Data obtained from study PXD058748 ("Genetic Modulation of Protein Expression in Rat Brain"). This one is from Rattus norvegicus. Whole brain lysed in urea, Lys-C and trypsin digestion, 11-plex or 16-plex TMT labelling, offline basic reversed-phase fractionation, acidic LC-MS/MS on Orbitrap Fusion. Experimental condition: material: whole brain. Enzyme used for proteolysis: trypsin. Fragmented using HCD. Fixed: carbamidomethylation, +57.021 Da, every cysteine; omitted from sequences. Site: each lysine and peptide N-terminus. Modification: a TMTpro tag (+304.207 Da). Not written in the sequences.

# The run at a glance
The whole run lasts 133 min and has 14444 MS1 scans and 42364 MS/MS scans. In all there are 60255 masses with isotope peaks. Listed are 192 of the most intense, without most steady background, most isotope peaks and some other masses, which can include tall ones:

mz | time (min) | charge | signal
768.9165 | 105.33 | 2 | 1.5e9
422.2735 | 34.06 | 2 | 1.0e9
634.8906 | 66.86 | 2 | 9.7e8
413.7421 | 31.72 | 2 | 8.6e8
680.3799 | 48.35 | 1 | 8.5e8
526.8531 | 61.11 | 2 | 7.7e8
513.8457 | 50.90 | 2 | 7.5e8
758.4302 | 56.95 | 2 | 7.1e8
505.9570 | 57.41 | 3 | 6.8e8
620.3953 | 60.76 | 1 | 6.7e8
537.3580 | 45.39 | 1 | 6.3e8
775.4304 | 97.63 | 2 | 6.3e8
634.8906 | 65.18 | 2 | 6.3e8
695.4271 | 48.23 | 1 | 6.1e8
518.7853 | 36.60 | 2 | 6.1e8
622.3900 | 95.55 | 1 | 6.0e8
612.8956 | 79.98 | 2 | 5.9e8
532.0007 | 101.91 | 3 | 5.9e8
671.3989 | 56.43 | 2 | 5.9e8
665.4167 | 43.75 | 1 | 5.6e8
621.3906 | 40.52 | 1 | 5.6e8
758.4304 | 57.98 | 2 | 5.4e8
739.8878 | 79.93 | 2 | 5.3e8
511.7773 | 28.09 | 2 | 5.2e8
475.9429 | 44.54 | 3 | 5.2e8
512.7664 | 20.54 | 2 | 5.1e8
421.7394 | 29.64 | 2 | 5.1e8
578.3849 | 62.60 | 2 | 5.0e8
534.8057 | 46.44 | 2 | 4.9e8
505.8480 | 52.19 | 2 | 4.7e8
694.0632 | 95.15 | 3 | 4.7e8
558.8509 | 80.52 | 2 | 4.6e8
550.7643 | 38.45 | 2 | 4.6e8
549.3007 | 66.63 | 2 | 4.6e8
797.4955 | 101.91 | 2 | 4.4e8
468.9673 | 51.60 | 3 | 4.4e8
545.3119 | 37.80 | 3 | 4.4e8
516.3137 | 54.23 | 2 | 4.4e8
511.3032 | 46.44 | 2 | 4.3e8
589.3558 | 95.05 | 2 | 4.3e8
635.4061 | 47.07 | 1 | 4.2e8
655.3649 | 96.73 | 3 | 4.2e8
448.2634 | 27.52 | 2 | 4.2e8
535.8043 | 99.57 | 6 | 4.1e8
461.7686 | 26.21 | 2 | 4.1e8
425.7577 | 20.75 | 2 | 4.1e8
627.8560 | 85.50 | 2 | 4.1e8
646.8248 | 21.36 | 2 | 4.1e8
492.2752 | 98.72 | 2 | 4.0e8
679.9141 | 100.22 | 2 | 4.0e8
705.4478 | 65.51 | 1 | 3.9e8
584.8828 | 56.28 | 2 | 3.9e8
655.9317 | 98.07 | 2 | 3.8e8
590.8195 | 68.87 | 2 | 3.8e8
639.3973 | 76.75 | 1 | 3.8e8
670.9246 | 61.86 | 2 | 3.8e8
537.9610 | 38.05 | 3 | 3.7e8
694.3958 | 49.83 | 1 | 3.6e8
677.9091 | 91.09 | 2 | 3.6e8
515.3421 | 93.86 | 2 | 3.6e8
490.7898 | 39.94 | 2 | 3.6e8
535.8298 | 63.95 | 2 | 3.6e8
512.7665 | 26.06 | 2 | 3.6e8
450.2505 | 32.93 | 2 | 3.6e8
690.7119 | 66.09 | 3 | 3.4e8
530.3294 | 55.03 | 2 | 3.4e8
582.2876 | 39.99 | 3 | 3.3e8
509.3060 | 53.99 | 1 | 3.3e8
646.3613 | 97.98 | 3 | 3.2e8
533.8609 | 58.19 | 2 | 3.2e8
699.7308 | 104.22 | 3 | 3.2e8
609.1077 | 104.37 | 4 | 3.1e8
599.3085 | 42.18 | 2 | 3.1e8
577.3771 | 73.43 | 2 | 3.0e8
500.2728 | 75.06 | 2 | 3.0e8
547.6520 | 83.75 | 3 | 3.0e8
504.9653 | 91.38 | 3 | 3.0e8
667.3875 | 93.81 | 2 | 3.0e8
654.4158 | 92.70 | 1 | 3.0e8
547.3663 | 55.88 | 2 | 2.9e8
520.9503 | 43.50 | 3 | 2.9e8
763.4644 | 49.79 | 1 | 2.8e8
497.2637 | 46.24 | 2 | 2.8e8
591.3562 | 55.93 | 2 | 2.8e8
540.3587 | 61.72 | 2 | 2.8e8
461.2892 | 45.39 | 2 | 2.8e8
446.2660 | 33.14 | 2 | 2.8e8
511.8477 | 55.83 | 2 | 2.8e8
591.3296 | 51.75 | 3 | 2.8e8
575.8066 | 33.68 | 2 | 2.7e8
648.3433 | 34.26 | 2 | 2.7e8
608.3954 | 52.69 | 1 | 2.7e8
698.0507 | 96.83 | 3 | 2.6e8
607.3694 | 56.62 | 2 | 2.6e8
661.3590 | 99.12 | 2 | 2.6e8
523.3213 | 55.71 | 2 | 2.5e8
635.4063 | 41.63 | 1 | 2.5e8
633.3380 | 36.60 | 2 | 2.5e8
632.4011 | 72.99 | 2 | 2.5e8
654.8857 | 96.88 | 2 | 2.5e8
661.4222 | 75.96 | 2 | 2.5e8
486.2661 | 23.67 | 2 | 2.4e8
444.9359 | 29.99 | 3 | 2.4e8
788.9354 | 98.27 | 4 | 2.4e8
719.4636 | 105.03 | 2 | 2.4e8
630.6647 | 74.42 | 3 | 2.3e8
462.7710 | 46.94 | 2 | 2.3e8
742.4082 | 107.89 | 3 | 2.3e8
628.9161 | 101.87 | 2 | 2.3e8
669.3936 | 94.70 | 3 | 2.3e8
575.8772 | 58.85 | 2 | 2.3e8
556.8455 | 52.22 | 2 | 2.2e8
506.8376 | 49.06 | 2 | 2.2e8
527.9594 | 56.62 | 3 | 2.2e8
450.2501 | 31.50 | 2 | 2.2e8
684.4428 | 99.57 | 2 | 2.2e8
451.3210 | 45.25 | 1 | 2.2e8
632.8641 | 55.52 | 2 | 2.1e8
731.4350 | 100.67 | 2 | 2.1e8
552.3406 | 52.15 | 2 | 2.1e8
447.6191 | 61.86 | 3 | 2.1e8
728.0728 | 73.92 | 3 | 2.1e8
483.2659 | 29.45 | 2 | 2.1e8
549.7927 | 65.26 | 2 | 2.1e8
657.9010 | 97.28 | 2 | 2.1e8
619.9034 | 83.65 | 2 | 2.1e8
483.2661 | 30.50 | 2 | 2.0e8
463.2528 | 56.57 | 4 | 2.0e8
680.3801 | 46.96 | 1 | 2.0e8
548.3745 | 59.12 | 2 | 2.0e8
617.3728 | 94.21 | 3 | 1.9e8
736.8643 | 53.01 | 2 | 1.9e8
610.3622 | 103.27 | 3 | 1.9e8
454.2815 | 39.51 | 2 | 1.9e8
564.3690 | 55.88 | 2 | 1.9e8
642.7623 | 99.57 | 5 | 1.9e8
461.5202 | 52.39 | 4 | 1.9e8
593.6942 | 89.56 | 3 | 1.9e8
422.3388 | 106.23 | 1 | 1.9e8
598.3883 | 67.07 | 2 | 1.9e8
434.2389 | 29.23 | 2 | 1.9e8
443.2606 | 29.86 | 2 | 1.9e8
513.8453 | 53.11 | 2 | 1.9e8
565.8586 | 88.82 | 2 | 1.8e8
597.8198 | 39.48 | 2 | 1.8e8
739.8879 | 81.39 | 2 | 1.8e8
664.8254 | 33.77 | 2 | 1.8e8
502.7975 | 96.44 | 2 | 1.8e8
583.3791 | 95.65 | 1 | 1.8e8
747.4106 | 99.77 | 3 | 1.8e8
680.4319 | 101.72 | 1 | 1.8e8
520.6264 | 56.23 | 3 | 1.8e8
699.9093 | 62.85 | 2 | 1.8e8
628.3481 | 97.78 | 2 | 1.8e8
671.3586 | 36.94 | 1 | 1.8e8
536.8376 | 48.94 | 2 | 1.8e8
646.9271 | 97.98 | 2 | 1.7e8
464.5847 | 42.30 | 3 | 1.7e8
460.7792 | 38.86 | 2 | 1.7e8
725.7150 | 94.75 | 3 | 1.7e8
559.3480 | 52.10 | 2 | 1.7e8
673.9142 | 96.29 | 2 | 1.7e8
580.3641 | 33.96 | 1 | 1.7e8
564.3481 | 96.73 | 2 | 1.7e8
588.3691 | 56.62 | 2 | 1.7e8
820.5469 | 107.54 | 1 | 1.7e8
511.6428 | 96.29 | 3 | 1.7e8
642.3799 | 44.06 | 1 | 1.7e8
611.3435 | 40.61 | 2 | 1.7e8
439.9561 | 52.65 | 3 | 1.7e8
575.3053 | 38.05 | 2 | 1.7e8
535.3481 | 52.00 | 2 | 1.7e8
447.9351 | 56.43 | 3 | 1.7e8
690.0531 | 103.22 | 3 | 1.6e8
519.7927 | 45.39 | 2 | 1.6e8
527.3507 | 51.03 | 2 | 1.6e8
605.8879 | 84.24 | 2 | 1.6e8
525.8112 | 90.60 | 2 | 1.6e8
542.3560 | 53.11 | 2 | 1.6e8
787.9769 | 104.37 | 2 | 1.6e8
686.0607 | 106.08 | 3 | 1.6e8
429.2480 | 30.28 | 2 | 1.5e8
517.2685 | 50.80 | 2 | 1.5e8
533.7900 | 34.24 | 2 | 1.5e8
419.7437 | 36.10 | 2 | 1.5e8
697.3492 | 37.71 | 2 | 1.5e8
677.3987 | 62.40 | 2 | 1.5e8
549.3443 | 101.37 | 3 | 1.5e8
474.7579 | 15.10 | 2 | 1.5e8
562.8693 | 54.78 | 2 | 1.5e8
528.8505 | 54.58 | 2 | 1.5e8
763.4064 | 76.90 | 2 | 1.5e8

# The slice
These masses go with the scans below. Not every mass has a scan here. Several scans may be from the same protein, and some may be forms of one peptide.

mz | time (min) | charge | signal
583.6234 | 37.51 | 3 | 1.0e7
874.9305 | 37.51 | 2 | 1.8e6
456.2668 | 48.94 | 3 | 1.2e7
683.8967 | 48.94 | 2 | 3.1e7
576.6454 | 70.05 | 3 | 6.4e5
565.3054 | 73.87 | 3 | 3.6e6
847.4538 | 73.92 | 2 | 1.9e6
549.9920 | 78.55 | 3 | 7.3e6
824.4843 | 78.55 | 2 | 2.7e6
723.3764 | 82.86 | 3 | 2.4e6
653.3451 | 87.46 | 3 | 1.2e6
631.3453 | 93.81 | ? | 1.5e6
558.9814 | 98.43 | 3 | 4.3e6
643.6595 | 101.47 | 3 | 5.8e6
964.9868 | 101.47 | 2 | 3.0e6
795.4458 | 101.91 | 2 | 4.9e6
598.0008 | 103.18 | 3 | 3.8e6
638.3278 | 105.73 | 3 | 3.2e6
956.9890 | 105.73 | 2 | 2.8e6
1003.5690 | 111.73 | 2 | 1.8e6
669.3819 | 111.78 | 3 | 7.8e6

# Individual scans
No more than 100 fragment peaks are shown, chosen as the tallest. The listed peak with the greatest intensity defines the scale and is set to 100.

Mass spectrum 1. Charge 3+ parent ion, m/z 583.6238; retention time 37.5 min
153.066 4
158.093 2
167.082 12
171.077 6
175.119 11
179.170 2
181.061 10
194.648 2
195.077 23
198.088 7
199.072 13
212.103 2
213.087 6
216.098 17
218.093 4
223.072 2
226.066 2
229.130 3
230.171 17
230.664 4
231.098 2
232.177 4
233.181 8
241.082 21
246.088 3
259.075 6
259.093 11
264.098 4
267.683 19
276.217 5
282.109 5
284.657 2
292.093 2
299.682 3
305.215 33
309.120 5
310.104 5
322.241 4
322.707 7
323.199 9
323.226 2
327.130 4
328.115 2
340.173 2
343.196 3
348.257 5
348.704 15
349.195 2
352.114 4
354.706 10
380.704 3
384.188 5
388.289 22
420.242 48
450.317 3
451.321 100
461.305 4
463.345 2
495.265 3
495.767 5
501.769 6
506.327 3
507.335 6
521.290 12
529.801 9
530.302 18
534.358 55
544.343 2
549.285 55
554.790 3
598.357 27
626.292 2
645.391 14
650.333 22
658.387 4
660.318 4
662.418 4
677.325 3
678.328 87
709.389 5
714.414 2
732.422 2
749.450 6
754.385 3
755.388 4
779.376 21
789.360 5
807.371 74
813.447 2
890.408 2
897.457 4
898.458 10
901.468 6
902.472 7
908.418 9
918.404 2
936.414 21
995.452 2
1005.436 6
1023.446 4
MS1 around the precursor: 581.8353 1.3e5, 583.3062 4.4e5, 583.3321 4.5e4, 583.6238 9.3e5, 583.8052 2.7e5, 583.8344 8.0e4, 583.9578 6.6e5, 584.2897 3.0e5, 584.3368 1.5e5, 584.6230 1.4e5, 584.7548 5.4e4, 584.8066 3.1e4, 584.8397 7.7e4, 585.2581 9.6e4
Labelled peaks: 198.09 = internal-SQ-H2O; 216.10 = internal-SQ; 231.10 = internal-EE-CO; 241.08 = internal-EE-H2O; 259.09 = internal-EE; 267.68 = y2-CH4SO 2+; 299.68 = y2 2+; 305.22 = cleaved tag; 420.24 = b1; 451.32 = y1; 521.29 = a2; 534.36 = y2-CH4SO; 549.29 = b2; 598.36 = y2; 650.33 = a3; 660.32 = b3-H2O; 662.42 = y3-CH4SO; 678.33 = b3; 709.39 = y3-NH3; 749.45 = y4-CH4SO; 779.38 = a4; 789.36 = b4-H2O; 807.37 = b4; 813.45 = y4; 908.42 = a5; 918.40 = b5-H2O; 936.41 = b5; 995.45 = a6; 1005.44 = b6-H2O; 1023.45 = b6
Leading candidate: DEEEESQM[Oxidation]K [confident]

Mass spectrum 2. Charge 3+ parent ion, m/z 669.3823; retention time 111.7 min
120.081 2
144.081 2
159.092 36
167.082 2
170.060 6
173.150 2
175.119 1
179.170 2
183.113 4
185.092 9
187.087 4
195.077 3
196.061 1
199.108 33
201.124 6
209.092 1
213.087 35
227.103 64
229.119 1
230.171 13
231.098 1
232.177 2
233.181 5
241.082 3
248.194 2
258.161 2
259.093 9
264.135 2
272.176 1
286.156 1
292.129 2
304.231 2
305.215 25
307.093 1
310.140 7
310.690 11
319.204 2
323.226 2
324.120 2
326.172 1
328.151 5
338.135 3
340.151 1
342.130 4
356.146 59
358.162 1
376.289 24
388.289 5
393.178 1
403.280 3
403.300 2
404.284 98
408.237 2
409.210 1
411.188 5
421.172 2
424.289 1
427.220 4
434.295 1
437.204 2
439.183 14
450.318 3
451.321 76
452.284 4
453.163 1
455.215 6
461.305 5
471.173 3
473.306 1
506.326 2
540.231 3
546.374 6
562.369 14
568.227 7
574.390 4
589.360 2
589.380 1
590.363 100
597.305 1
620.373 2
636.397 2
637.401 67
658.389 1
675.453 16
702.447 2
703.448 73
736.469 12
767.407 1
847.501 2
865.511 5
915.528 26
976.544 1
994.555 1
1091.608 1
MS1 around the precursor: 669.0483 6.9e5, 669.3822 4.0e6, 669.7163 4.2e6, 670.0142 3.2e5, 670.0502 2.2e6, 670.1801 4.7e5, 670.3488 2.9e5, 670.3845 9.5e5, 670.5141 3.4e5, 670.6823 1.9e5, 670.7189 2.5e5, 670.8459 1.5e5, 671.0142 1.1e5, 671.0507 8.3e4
Labelled peaks: 159.09 = Imm-W; 185.09 = internal-PD-CO; 199.11 = internal-PE-CO; 201.12 = internal-EV-CO; 209.09 = internal-PE-H2O; 213.09 = internal-PD; 227.10 = internal-PE; 229.12 = internal-EV; 231.10 = internal-EE-CO; 241.08 = internal-EE-H2O; 258.16 = internal-VW-CO; 259.09 = internal-EE; 286.16 = internal-VW; 305.22 = cleaved tag; 310.14 = internal-PDP; 310.69 = y2-NH3 2+; 319.20 = y2 2+; 324.12 = internal-DPE-H2O; 326.17 = internal-IPD; 338.14 = internal-PEE-H2O; 340.15 = internal-EEV-H2O; 342.13 = internal-DPE; 356.15 = internal-PEE; 358.16 = internal-EEV; 376.29 = a1; 404.28 = b1; 434.30 = y1-NH3; 439.18 = internal-PDPE; 451.32 = y1; 455.22 = internal-PEEV; 471.17 = internal-DPEE; 562.37 = a2; 568.23 = internal-PDPEE; 590.36 = b2; 620.37 = y2-NH3; 637.40 = y2; 675.45 = a3; 703.45 = b3; 736.47 = y3; 847.50 = y4-H2O; 865.51 = y4; 915.53 = b5; 976.54 = y5-H2O; 994.56 = y5; 1091.61 = y6
Leading candidate: VWIPDPEEVWK [confident]

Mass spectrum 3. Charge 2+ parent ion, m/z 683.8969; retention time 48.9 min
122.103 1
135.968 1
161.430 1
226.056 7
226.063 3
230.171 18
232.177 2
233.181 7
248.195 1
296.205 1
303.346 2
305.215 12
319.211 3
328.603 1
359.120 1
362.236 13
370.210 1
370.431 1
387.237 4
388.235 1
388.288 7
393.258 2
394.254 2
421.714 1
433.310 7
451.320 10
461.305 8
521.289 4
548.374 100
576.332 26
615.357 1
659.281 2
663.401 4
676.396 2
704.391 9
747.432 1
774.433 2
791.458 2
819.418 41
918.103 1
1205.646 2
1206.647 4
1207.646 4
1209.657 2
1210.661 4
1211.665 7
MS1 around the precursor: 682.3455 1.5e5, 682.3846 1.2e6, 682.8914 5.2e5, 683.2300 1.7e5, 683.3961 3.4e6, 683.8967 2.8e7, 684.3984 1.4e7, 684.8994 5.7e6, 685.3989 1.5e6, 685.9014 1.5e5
Labelled peaks: 305.22 = cleaved tag; 359.12 = internal-DQD; 362.24 = b1; 433.31 = a2; 451.32 = y1; 461.31 = b2; 548.37 = y2; 576.33 = b3; 663.40 = y3; 676.40 = a4; 704.39 = b4; 774.43 = y4-NH3; 791.46 = y4; 819.42 = b5
Leading candidate: GVDQDPK [confident]

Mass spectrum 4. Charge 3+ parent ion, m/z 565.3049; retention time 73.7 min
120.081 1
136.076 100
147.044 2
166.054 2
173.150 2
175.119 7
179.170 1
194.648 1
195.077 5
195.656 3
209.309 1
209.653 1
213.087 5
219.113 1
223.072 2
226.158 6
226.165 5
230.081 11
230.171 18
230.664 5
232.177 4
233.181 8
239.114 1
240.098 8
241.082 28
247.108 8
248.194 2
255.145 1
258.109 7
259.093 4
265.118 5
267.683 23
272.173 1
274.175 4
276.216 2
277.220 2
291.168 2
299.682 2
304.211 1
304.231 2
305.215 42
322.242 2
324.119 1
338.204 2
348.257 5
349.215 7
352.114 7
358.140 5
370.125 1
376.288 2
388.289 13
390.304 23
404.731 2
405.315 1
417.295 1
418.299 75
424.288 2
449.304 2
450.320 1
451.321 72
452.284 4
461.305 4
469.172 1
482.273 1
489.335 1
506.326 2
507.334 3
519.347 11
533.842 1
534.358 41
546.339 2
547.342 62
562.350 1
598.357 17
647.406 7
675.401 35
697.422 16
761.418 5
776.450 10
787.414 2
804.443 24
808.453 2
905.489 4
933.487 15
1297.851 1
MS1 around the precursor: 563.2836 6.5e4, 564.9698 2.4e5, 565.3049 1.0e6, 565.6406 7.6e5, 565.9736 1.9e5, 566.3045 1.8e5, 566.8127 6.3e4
Labelled peaks: 136.08 = Imm-Y; 226.17 = y1 2+; 240.10 = internal-EQ-H2O; 241.08 = internal-EE-H2O; 258.11 = internal-EQ; 259.09 = internal-EE; 267.68 = y2-CH4SO 2+; 291.17 = y2-NH3 2+; 299.68 = y2 2+; 305.22 = cleaved tag; 390.30 = a1; 418.30 = b1; 451.32 = y1; 519.35 = a2; 534.36 = y2-CH4SO; 547.34 = b2; 598.36 = y2; 647.41 = a3; 675.40 = b3; 697.42 = y3-CH4SO; 761.42 = y3; 776.45 = a4; 787.41 = b4-NH3; 804.44 = b4; 905.49 = a5; 933.49 = b5
Leading candidate: LEQEEYM[Oxidation]K [confident]

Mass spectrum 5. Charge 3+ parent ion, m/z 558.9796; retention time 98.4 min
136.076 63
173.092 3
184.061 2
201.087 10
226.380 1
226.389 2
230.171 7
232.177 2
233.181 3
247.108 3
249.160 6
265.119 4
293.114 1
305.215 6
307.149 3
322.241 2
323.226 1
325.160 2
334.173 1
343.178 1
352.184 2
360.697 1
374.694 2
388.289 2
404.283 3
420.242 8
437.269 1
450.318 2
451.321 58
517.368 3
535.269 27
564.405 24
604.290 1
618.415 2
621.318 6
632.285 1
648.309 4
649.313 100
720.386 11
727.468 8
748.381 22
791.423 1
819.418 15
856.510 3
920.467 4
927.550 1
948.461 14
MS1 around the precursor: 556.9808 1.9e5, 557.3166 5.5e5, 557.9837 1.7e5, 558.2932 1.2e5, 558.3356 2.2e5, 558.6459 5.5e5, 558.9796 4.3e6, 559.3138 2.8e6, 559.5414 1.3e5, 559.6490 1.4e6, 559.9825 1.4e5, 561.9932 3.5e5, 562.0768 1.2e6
Labelled peaks: 136.08 = Imm-Y; 173.09 = internal-AE-CO; 201.09 = internal-AE; 265.12 = internal-EY-CO; 293.11 = internal-EY; 305.22 = cleaved tag; 420.24 = b1; 451.32 = y1; 535.27 = b2; 564.41 = y2; 621.32 = a3; 632.29 = b3-NH3; 649.31 = b3; 720.39 = a4; 727.47 = y3; 748.38 = b4; 791.42 = a5; 819.42 = b5; 856.51 = y4; 920.47 = a6; 927.55 = y5; 948.46 = b6
Leading candidate: DDNVAEYLK [confident]

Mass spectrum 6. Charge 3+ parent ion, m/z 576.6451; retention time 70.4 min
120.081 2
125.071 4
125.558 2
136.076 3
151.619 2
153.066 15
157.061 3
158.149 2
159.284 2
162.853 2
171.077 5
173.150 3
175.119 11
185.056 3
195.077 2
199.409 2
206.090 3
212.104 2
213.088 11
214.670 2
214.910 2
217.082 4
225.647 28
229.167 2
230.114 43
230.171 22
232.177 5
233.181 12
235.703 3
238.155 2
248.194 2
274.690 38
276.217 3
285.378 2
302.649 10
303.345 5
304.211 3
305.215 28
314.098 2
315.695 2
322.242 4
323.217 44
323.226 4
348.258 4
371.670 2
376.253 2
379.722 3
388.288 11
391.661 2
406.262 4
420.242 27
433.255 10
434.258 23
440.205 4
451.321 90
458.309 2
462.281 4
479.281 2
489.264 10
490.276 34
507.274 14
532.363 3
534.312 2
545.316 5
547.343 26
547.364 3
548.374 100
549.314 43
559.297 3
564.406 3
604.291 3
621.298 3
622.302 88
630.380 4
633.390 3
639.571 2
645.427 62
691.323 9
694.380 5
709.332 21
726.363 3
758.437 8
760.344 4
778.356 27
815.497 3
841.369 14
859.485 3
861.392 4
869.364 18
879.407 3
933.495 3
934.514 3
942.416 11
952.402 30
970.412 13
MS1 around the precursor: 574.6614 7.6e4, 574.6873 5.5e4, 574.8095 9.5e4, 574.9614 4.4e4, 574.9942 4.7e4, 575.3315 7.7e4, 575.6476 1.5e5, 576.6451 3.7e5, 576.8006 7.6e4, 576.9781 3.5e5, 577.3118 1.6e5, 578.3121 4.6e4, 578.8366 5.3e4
Labelled peaks: 274.69 = y2 2+; 305.22 = cleaved tag; 323.22 = y3 2+; 420.24 = b1; 451.32 = y1; 479.28 = a2; 489.26 = b2-H2O; 507.27 = b2; 548.37 = y2; 604.29 = b3-H2O; 622.30 = b3; 645.43 = y3; 691.32 = b4-H2O; 709.33 = b4; 841.37 = a5; 869.36 = b5; 942.42 = a6; 952.40 = b6-H2O; 970.41 = b6
Leading candidate: DSDSCTIPPK [confident]

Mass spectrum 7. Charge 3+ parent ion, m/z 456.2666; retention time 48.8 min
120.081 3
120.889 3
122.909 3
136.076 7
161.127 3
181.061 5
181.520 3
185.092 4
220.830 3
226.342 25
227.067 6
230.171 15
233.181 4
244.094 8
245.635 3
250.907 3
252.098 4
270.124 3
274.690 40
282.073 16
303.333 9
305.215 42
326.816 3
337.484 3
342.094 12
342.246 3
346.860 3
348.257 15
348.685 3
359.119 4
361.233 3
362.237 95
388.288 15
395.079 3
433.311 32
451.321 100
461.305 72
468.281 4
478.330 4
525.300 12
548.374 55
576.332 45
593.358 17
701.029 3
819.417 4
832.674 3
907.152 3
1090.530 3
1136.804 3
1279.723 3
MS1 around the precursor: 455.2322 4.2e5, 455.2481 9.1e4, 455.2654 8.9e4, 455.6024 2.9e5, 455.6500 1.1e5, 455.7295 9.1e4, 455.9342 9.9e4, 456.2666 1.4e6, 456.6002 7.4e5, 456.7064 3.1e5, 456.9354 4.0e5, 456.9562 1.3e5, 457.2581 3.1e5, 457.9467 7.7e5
Same neutral mass as scan 3, at another charge and at about the same time. Shared peaks include scan 3's b1, b2, b3, b5, y1 and y2.
Labelled peaks: 244.09 = internal-DQ; 274.69 = y2 2+; 305.22 = cleaved tag; 359.12 = internal-DQD; 362.24 = b1; 433.31 = a2; 451.32 = y1; 461.31 = b2; 548.37 = y2; 576.33 = b3; 819.42 = b5
Leading candidate: GVDQDPK [fairly confident]

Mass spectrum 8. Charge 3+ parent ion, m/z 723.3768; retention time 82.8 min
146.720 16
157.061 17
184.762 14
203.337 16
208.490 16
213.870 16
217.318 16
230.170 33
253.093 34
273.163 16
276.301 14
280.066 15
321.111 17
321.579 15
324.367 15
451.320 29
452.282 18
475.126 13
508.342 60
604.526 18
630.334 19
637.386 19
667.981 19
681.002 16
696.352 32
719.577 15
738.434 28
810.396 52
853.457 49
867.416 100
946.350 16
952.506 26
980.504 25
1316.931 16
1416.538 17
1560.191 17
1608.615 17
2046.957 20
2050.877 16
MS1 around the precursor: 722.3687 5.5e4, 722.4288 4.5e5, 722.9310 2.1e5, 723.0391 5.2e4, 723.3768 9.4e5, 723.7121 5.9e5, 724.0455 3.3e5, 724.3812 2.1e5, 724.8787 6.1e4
Labelled peaks: 253.09 = internal-HD; 451.32 = y1; 452.28 = b1; 508.34 = y2; 637.39 = y3; 696.35 = b3; 738.43 = y4; 810.40 = b4; 853.46 = y5; 867.42 = b5; 952.51 = a6; 980.50 = b6
Leading candidate: FDENGLPTHDTEGK [confident]

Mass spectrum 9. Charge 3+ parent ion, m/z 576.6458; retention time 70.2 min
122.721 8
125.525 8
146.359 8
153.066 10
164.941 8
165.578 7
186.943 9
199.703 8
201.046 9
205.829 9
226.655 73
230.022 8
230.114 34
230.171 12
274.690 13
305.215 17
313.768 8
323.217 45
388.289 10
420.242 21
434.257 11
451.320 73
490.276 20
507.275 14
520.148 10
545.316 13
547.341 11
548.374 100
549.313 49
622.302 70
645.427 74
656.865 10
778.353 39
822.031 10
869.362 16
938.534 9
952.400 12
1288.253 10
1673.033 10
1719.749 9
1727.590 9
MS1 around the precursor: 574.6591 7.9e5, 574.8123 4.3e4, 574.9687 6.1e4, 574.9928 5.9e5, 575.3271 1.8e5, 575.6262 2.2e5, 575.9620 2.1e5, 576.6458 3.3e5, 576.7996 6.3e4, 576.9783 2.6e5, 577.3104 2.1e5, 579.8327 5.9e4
The same precursor as scan 6 and at about the same time. Recurring here: scan 6's b2, b3, b5, y1, y2, y2 2+, y3 and y3 2+.
Labelled peaks: 274.69 = y2 2+; 305.22 = cleaved tag; 323.22 = y3 2+; 420.24 = b1; 451.32 = y1; 507.28 = b2; 548.37 = y2; 622.30 = b3; 645.43 = y3; 869.36 = b5; 952.40 = b6-H2O
Leading candidate: DSDSCTIPPK [confident]

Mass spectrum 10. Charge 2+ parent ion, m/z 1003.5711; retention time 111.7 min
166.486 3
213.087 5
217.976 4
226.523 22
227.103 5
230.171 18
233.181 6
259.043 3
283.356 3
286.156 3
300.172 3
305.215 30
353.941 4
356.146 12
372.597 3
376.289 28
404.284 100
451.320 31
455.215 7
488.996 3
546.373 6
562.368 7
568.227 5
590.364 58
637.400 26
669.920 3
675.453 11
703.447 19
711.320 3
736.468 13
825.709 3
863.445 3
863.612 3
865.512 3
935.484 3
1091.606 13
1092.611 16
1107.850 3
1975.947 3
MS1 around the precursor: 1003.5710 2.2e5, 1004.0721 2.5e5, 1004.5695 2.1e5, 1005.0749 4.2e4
The same neutral mass as scan 2, in a different charge state and at about the same time. Recurring here: that scan's b1, b2, b3, y1, y2, y3, y4 and y6.
Labelled peaks: 213.09 = internal-PD; 227.10 = internal-PE; 286.16 = internal-VW; 300.17 = internal-WI; 305.22 = cleaved tag; 356.15 = internal-PEE; 376.29 = a1; 404.28 = b1; 451.32 = y1; 455.22 = internal-PEEV; 562.37 = a2; 568.23 = internal-PDPEE; 590.36 = b2; 637.40 = y2; 675.45 = a3; 703.45 = b3; 736.47 = y3; 865.51 = y4; 1091.61 = y6; 1092.61 = y6 isotope
Leading candidate: VWIPDPEEVWK [confident]

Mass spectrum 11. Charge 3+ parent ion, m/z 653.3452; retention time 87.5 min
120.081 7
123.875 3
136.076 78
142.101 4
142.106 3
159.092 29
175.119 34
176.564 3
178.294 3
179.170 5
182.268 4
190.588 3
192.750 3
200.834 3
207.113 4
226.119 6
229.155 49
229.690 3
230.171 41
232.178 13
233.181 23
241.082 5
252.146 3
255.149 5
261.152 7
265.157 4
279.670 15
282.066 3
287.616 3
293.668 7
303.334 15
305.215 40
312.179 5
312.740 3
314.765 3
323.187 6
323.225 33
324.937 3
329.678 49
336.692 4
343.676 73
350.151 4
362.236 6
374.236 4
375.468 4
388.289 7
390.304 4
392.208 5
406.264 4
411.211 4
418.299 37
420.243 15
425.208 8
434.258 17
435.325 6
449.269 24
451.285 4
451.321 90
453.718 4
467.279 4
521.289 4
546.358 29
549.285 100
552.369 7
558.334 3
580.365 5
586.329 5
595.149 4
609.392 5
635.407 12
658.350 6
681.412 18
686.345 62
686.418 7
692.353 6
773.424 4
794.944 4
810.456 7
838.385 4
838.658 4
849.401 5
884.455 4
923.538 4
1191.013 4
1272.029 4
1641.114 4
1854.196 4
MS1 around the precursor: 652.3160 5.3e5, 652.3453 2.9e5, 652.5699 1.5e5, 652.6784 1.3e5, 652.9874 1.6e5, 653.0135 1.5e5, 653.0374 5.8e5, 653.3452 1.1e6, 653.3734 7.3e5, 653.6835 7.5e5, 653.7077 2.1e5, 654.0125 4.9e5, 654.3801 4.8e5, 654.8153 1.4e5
Labelled peaks: 136.08 = Imm-Y; 159.09 = Imm-W; 305.22 = cleaved tag; 343.68 = b3 2+; 350.15 = internal-YW; 406.26 = a1; 425.21 = b4 2+; 434.26 = b1; 451.32 = y1; 521.29 = a2; 549.29 = b2; 580.37 = y2; 658.35 = a3; 681.41 = y3; 686.35 = b3; 810.46 = y4; 849.40 = b4; 923.54 = y5
Leading candidate: EDHYWLETEK [confident]

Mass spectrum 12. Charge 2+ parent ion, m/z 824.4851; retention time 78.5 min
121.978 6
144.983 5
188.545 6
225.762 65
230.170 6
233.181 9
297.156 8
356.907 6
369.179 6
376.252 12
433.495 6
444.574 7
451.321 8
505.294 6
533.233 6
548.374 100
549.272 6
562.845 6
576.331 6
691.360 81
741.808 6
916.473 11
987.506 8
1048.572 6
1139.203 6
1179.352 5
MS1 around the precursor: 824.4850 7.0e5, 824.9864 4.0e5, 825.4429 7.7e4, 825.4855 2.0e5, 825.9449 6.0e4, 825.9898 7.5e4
Labelled peaks: 297.16 = internal-PQA; 376.25 = b1; 451.32 = y1; 505.29 = b2; 548.37 = y2; 576.33 = b3; 691.36 = b4; 916.47 = b6; 987.51 = b7
Leading candidate: AEADPQAIPK [confident]

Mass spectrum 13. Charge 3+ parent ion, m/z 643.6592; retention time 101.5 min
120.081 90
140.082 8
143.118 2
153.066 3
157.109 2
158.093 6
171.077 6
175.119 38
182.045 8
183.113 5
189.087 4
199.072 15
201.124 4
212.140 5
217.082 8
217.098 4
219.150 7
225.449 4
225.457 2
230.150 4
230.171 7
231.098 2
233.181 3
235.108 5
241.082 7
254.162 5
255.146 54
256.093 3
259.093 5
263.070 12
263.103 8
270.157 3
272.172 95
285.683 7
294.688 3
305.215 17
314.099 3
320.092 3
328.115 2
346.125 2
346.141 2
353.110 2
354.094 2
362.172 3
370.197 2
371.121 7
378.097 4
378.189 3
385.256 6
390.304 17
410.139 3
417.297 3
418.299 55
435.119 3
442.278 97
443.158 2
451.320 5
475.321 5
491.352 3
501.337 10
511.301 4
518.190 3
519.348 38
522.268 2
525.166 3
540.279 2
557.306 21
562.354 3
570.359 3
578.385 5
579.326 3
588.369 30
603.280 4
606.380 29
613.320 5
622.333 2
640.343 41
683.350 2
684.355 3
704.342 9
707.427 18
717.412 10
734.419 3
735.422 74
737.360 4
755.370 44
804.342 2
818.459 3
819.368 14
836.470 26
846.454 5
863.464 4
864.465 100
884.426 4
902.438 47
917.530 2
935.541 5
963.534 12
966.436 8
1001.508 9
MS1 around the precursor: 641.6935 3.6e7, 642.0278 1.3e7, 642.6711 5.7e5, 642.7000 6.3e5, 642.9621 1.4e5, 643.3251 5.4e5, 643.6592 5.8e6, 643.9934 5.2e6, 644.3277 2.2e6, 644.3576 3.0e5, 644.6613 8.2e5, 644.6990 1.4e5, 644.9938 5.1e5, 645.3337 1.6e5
Labelled peaks: 120.08 = Imm-F; 157.11 = y1-H2O; 158.09 = y1-NH3; 171.08 = internal-TS-H2O; 175.12 = y1; 189.09 = internal-TS; 199.07 = internal-SE-H2O; 217.08 = internal-SE; 231.10 = internal-EE-CO; 235.11 = internal-FD-CO; 241.08 = internal-EE-H2O; 254.16 = y2-H2O; 255.15 = y2-NH3; 259.09 = internal-EE; 263.07 = internal-DM[Oxidation]; 263.10 = internal-FD; 272.17 = y2; 305.22 = cleaved tag; 320.09 = internal-M[Oxidation]DG; 328.12 = internal-SEE-H2O; 346.13 = internal-SEE; 362.17 = internal-VFD; 378.10 = internal-DM[Oxidation]D; 385.26 = y3; 390.30 = a1; 410.14 = internal-FDM[Oxidation]; 418.30 = b1; 435.12 = internal-DM[Oxidation]DG; 442.28 = y4; 491.35 = a2; 501.34 = b2-H2O; 519.35 = b2; 525.17 = internal-FDM[Oxidation]D; 540.28 = y5-NH3; 557.31 = y5; 578.39 = a3; 588.37 = b3-H2O; 606.38 = b3; 640.34 = y6-CH4SO; 704.34 = y6; 707.43 = a4; 717.41 = b4-H2O; 735.42 = b4; 755.37 = y7-CH4SO; 819.37 = y7; 836.47 = a5; 846.45 = b5-H2O; 864.47 = b5; 902.44 = y8-CH4SO; 935.54 = a6; 963.53 = b6; 966.44 = y8; 1001.51 = y9-CH4SO
Leading candidate: LTSEEVFDM[Oxidation]DGIPR [confident]

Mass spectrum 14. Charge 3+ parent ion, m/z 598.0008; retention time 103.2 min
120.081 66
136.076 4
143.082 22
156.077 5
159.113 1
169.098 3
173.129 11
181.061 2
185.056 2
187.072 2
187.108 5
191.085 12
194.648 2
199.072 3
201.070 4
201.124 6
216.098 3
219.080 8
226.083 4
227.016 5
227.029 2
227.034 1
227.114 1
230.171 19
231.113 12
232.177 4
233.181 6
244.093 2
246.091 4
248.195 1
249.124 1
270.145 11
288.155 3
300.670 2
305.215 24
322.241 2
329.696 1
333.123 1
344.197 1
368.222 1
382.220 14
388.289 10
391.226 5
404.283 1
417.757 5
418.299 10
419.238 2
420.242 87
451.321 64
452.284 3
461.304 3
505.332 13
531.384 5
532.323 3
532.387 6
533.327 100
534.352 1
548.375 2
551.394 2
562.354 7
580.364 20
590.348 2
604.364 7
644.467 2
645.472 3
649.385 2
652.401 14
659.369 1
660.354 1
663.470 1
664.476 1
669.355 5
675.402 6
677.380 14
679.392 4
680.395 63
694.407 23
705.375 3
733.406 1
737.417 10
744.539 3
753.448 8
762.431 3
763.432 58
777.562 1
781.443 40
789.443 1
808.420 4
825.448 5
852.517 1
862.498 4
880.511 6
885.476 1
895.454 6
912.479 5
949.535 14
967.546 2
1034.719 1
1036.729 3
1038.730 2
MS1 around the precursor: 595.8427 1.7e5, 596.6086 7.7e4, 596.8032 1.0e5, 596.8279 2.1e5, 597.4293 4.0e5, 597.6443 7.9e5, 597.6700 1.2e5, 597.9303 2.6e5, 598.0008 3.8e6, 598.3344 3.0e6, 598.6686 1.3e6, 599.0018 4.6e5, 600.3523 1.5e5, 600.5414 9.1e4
Labelled peaks: 120.08 = Imm-F; 159.11 = internal-VS-CO; 169.10 = internal-VS-H2O; 173.13 = internal-TV-CO; 187.11 = internal-VS; 191.09 = internal-SM-CO; 201.07 = internal-SM-H2O; 201.12 = internal-TV; 216.10 = internal-NE-CO; 219.08 = internal-SM; 226.08 = internal-NE-H2O; 231.11 = internal-FT-H2O; 244.09 = internal-NE; 246.09 = internal-MN; 249.12 = internal-FT; 270.15 = internal-TVS-H2O; 288.16 = internal-TVS; 305.22 = cleaved tag; 333.12 = internal-SMN; 420.24 = b1; 451.32 = y1; 505.33 = a2; 533.33 = b2; 562.35 = y2-H2O; 580.36 = y2; 652.40 = a3; 677.38 = y3-NH3; 680.40 = b3; 694.41 = y3; 753.45 = a4; 763.43 = b4-H2O; 781.44 = b4; 808.42 = y4-NH3; 825.45 = y4; 852.52 = a5; 862.50 = b5-H2O; 880.51 = b5; 895.45 = y5-NH3; 912.48 = y5; 949.54 = b6-H2O; 967.55 = b6
Leading candidate: DIFTVSMNEK [confident]

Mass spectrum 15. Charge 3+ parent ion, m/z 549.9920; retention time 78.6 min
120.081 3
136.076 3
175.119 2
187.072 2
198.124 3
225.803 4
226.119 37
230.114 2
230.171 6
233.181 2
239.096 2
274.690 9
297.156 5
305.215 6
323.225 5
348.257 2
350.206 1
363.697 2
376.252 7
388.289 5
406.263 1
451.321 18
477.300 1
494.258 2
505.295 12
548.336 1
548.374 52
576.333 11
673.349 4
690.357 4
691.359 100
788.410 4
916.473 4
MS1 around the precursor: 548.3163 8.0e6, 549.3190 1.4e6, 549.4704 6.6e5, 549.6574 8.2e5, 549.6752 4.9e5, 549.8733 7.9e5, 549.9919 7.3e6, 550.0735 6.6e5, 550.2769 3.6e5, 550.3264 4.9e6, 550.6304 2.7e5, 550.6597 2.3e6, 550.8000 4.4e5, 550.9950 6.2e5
Same neutral mass as scan 12, at another charge and at about the same time. The peaks in common include scan 12's b1, b2, b3, b4, b6, y1 and y2.
Labelled peaks: 187.07 = internal-AD; 198.12 = internal-PQ-CO; 226.12 = internal-PQ; 274.69 = y2 2+; 297.16 = internal-PQA; 305.22 = cleaved tag; 348.26 = a1; 376.25 = b1; 451.32 = y1; 477.30 = a2; 505.30 = b2; 548.34 = a3; 548.37 = y2; 576.33 = b3; 673.35 = b4-H2O; 691.36 = b4; 788.41 = b5; 916.47 = b6
Leading candidate: AEADPQAIPK [confident]

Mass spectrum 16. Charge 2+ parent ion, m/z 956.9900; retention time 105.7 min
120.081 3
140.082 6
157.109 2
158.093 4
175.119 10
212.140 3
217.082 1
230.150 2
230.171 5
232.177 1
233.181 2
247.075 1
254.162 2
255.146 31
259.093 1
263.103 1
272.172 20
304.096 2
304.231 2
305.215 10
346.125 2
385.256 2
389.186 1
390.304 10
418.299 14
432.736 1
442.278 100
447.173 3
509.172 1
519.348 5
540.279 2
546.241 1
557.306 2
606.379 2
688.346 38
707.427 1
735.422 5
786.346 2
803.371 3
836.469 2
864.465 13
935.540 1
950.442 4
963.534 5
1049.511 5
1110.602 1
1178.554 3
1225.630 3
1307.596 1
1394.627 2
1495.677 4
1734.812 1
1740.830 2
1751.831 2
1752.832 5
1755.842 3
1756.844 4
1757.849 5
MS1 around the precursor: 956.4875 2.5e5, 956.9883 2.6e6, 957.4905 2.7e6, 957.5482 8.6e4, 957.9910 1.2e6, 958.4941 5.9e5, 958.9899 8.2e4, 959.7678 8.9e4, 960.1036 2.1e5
Relative to scan 13, the neutral mass is about 15.99 Da lighter. Recurring here: that scan's b4, b5, b6, y1, y2, y3, y4 and y5. Moved by the same mass: that scan's y6 to 688.35, y7 to 803.37, y8 to 950.44.
Labelled peaks: 120.08 = Imm-F; 157.11 = y1-H2O; 158.09 = y1-NH3; 175.12 = y1; 217.08 = internal-SE; 247.08 = internal-DM; 254.16 = y2-H2O; 255.15 = y2-NH3; 259.09 = internal-EE; 263.10 = internal-FD; 272.17 = y2; 304.10 = internal-MDG; 305.22 = cleaved tag; 346.13 = internal-SEE; 385.26 = y3; 390.30 = a1; 418.30 = b1; 442.28 = y4; 447.17 = internal-TSEE; 509.17 = internal-FDMD; 519.35 = b2; 540.28 = y5-NH3; 557.31 = y5; 606.38 = b3; 688.35 = y6; 707.43 = a4; 735.42 = b4; 786.35 = y7-NH3; 803.37 = y7; 836.47 = a5; 864.47 = b5; 935.54 = a6; 950.44 = y8; 963.53 = b6; 1049.51 = y9; 1110.60 = b7; 1178.55 = y10; 1225.63 = b8; 1307.60 = y11; 1394.63 = y12; 1495.68 = y13
Leading candidate: LTSEEVFDMDGIPR [confident]

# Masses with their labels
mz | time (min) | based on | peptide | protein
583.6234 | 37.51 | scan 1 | DEEEESQM[Oxidation]K | Dbn1
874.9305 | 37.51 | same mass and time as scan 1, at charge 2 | DEEEESQM[Oxidation]K | Dbn1
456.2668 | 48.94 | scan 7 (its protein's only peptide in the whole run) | GVDQDPK | Cdh13 (rests on one peptide)
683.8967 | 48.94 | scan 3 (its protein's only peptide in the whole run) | GVDQDPK | Cdh13 (rests on one peptide)
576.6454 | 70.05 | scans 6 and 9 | DSDSCTIPPK | Myo5a
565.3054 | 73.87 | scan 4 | LEQEEYM[Oxidation]K | Myo5a (or a close relative)
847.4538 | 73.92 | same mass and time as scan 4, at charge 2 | LEQEEYM[Oxidation]K | Myo5a (or a close relative)
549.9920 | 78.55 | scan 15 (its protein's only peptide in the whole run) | AEADPQAIPK | Mecp2 (or a close relative) (rests on one peptide)
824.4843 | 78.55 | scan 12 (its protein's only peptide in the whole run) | AEADPQAIPK | Mecp2 (or a close relative) (rests on one peptide)
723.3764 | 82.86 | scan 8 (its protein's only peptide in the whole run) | FDENGLPTHDTEGK | Cars1 (rests on one peptide)
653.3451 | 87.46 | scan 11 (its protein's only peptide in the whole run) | EDHYWLETEK | Anpep (rests on one peptide)
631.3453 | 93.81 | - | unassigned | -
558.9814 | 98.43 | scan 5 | DDNVAEYLK | Tmcc2
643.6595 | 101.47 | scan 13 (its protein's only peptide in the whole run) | LTSEEVFDM[Oxidation]DGIPR | Ppp3cb (rests on one peptide)
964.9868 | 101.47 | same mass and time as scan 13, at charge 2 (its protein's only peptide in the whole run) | LTSEEVFDM[Oxidation]DGIPR | Ppp3cb (rests on one peptide)
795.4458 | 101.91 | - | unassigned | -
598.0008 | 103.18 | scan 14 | DIFTVSMNEK | Sult4a1
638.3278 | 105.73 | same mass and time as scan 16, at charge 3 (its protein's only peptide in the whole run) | LTSEEVFDMDGIPR | Ppp3cb (rests on one peptide)
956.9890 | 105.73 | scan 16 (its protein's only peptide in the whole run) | LTSEEVFDMDGIPR | Ppp3cb (rests on one peptide)
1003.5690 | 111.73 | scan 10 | VWIPDPEEVWK | Myo5a
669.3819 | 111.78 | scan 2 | VWIPDPEEVWK | Myo5a

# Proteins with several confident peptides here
- Scans 2, 4, 6, 9 and 10: 3 peptides of Unconventional myosin-Va (Myo5a, Q9QYF3). These scans cover residues 13-23, 344-353 and 472-479 of its 1828 residues. 1 of the peptides could also come from a close relative.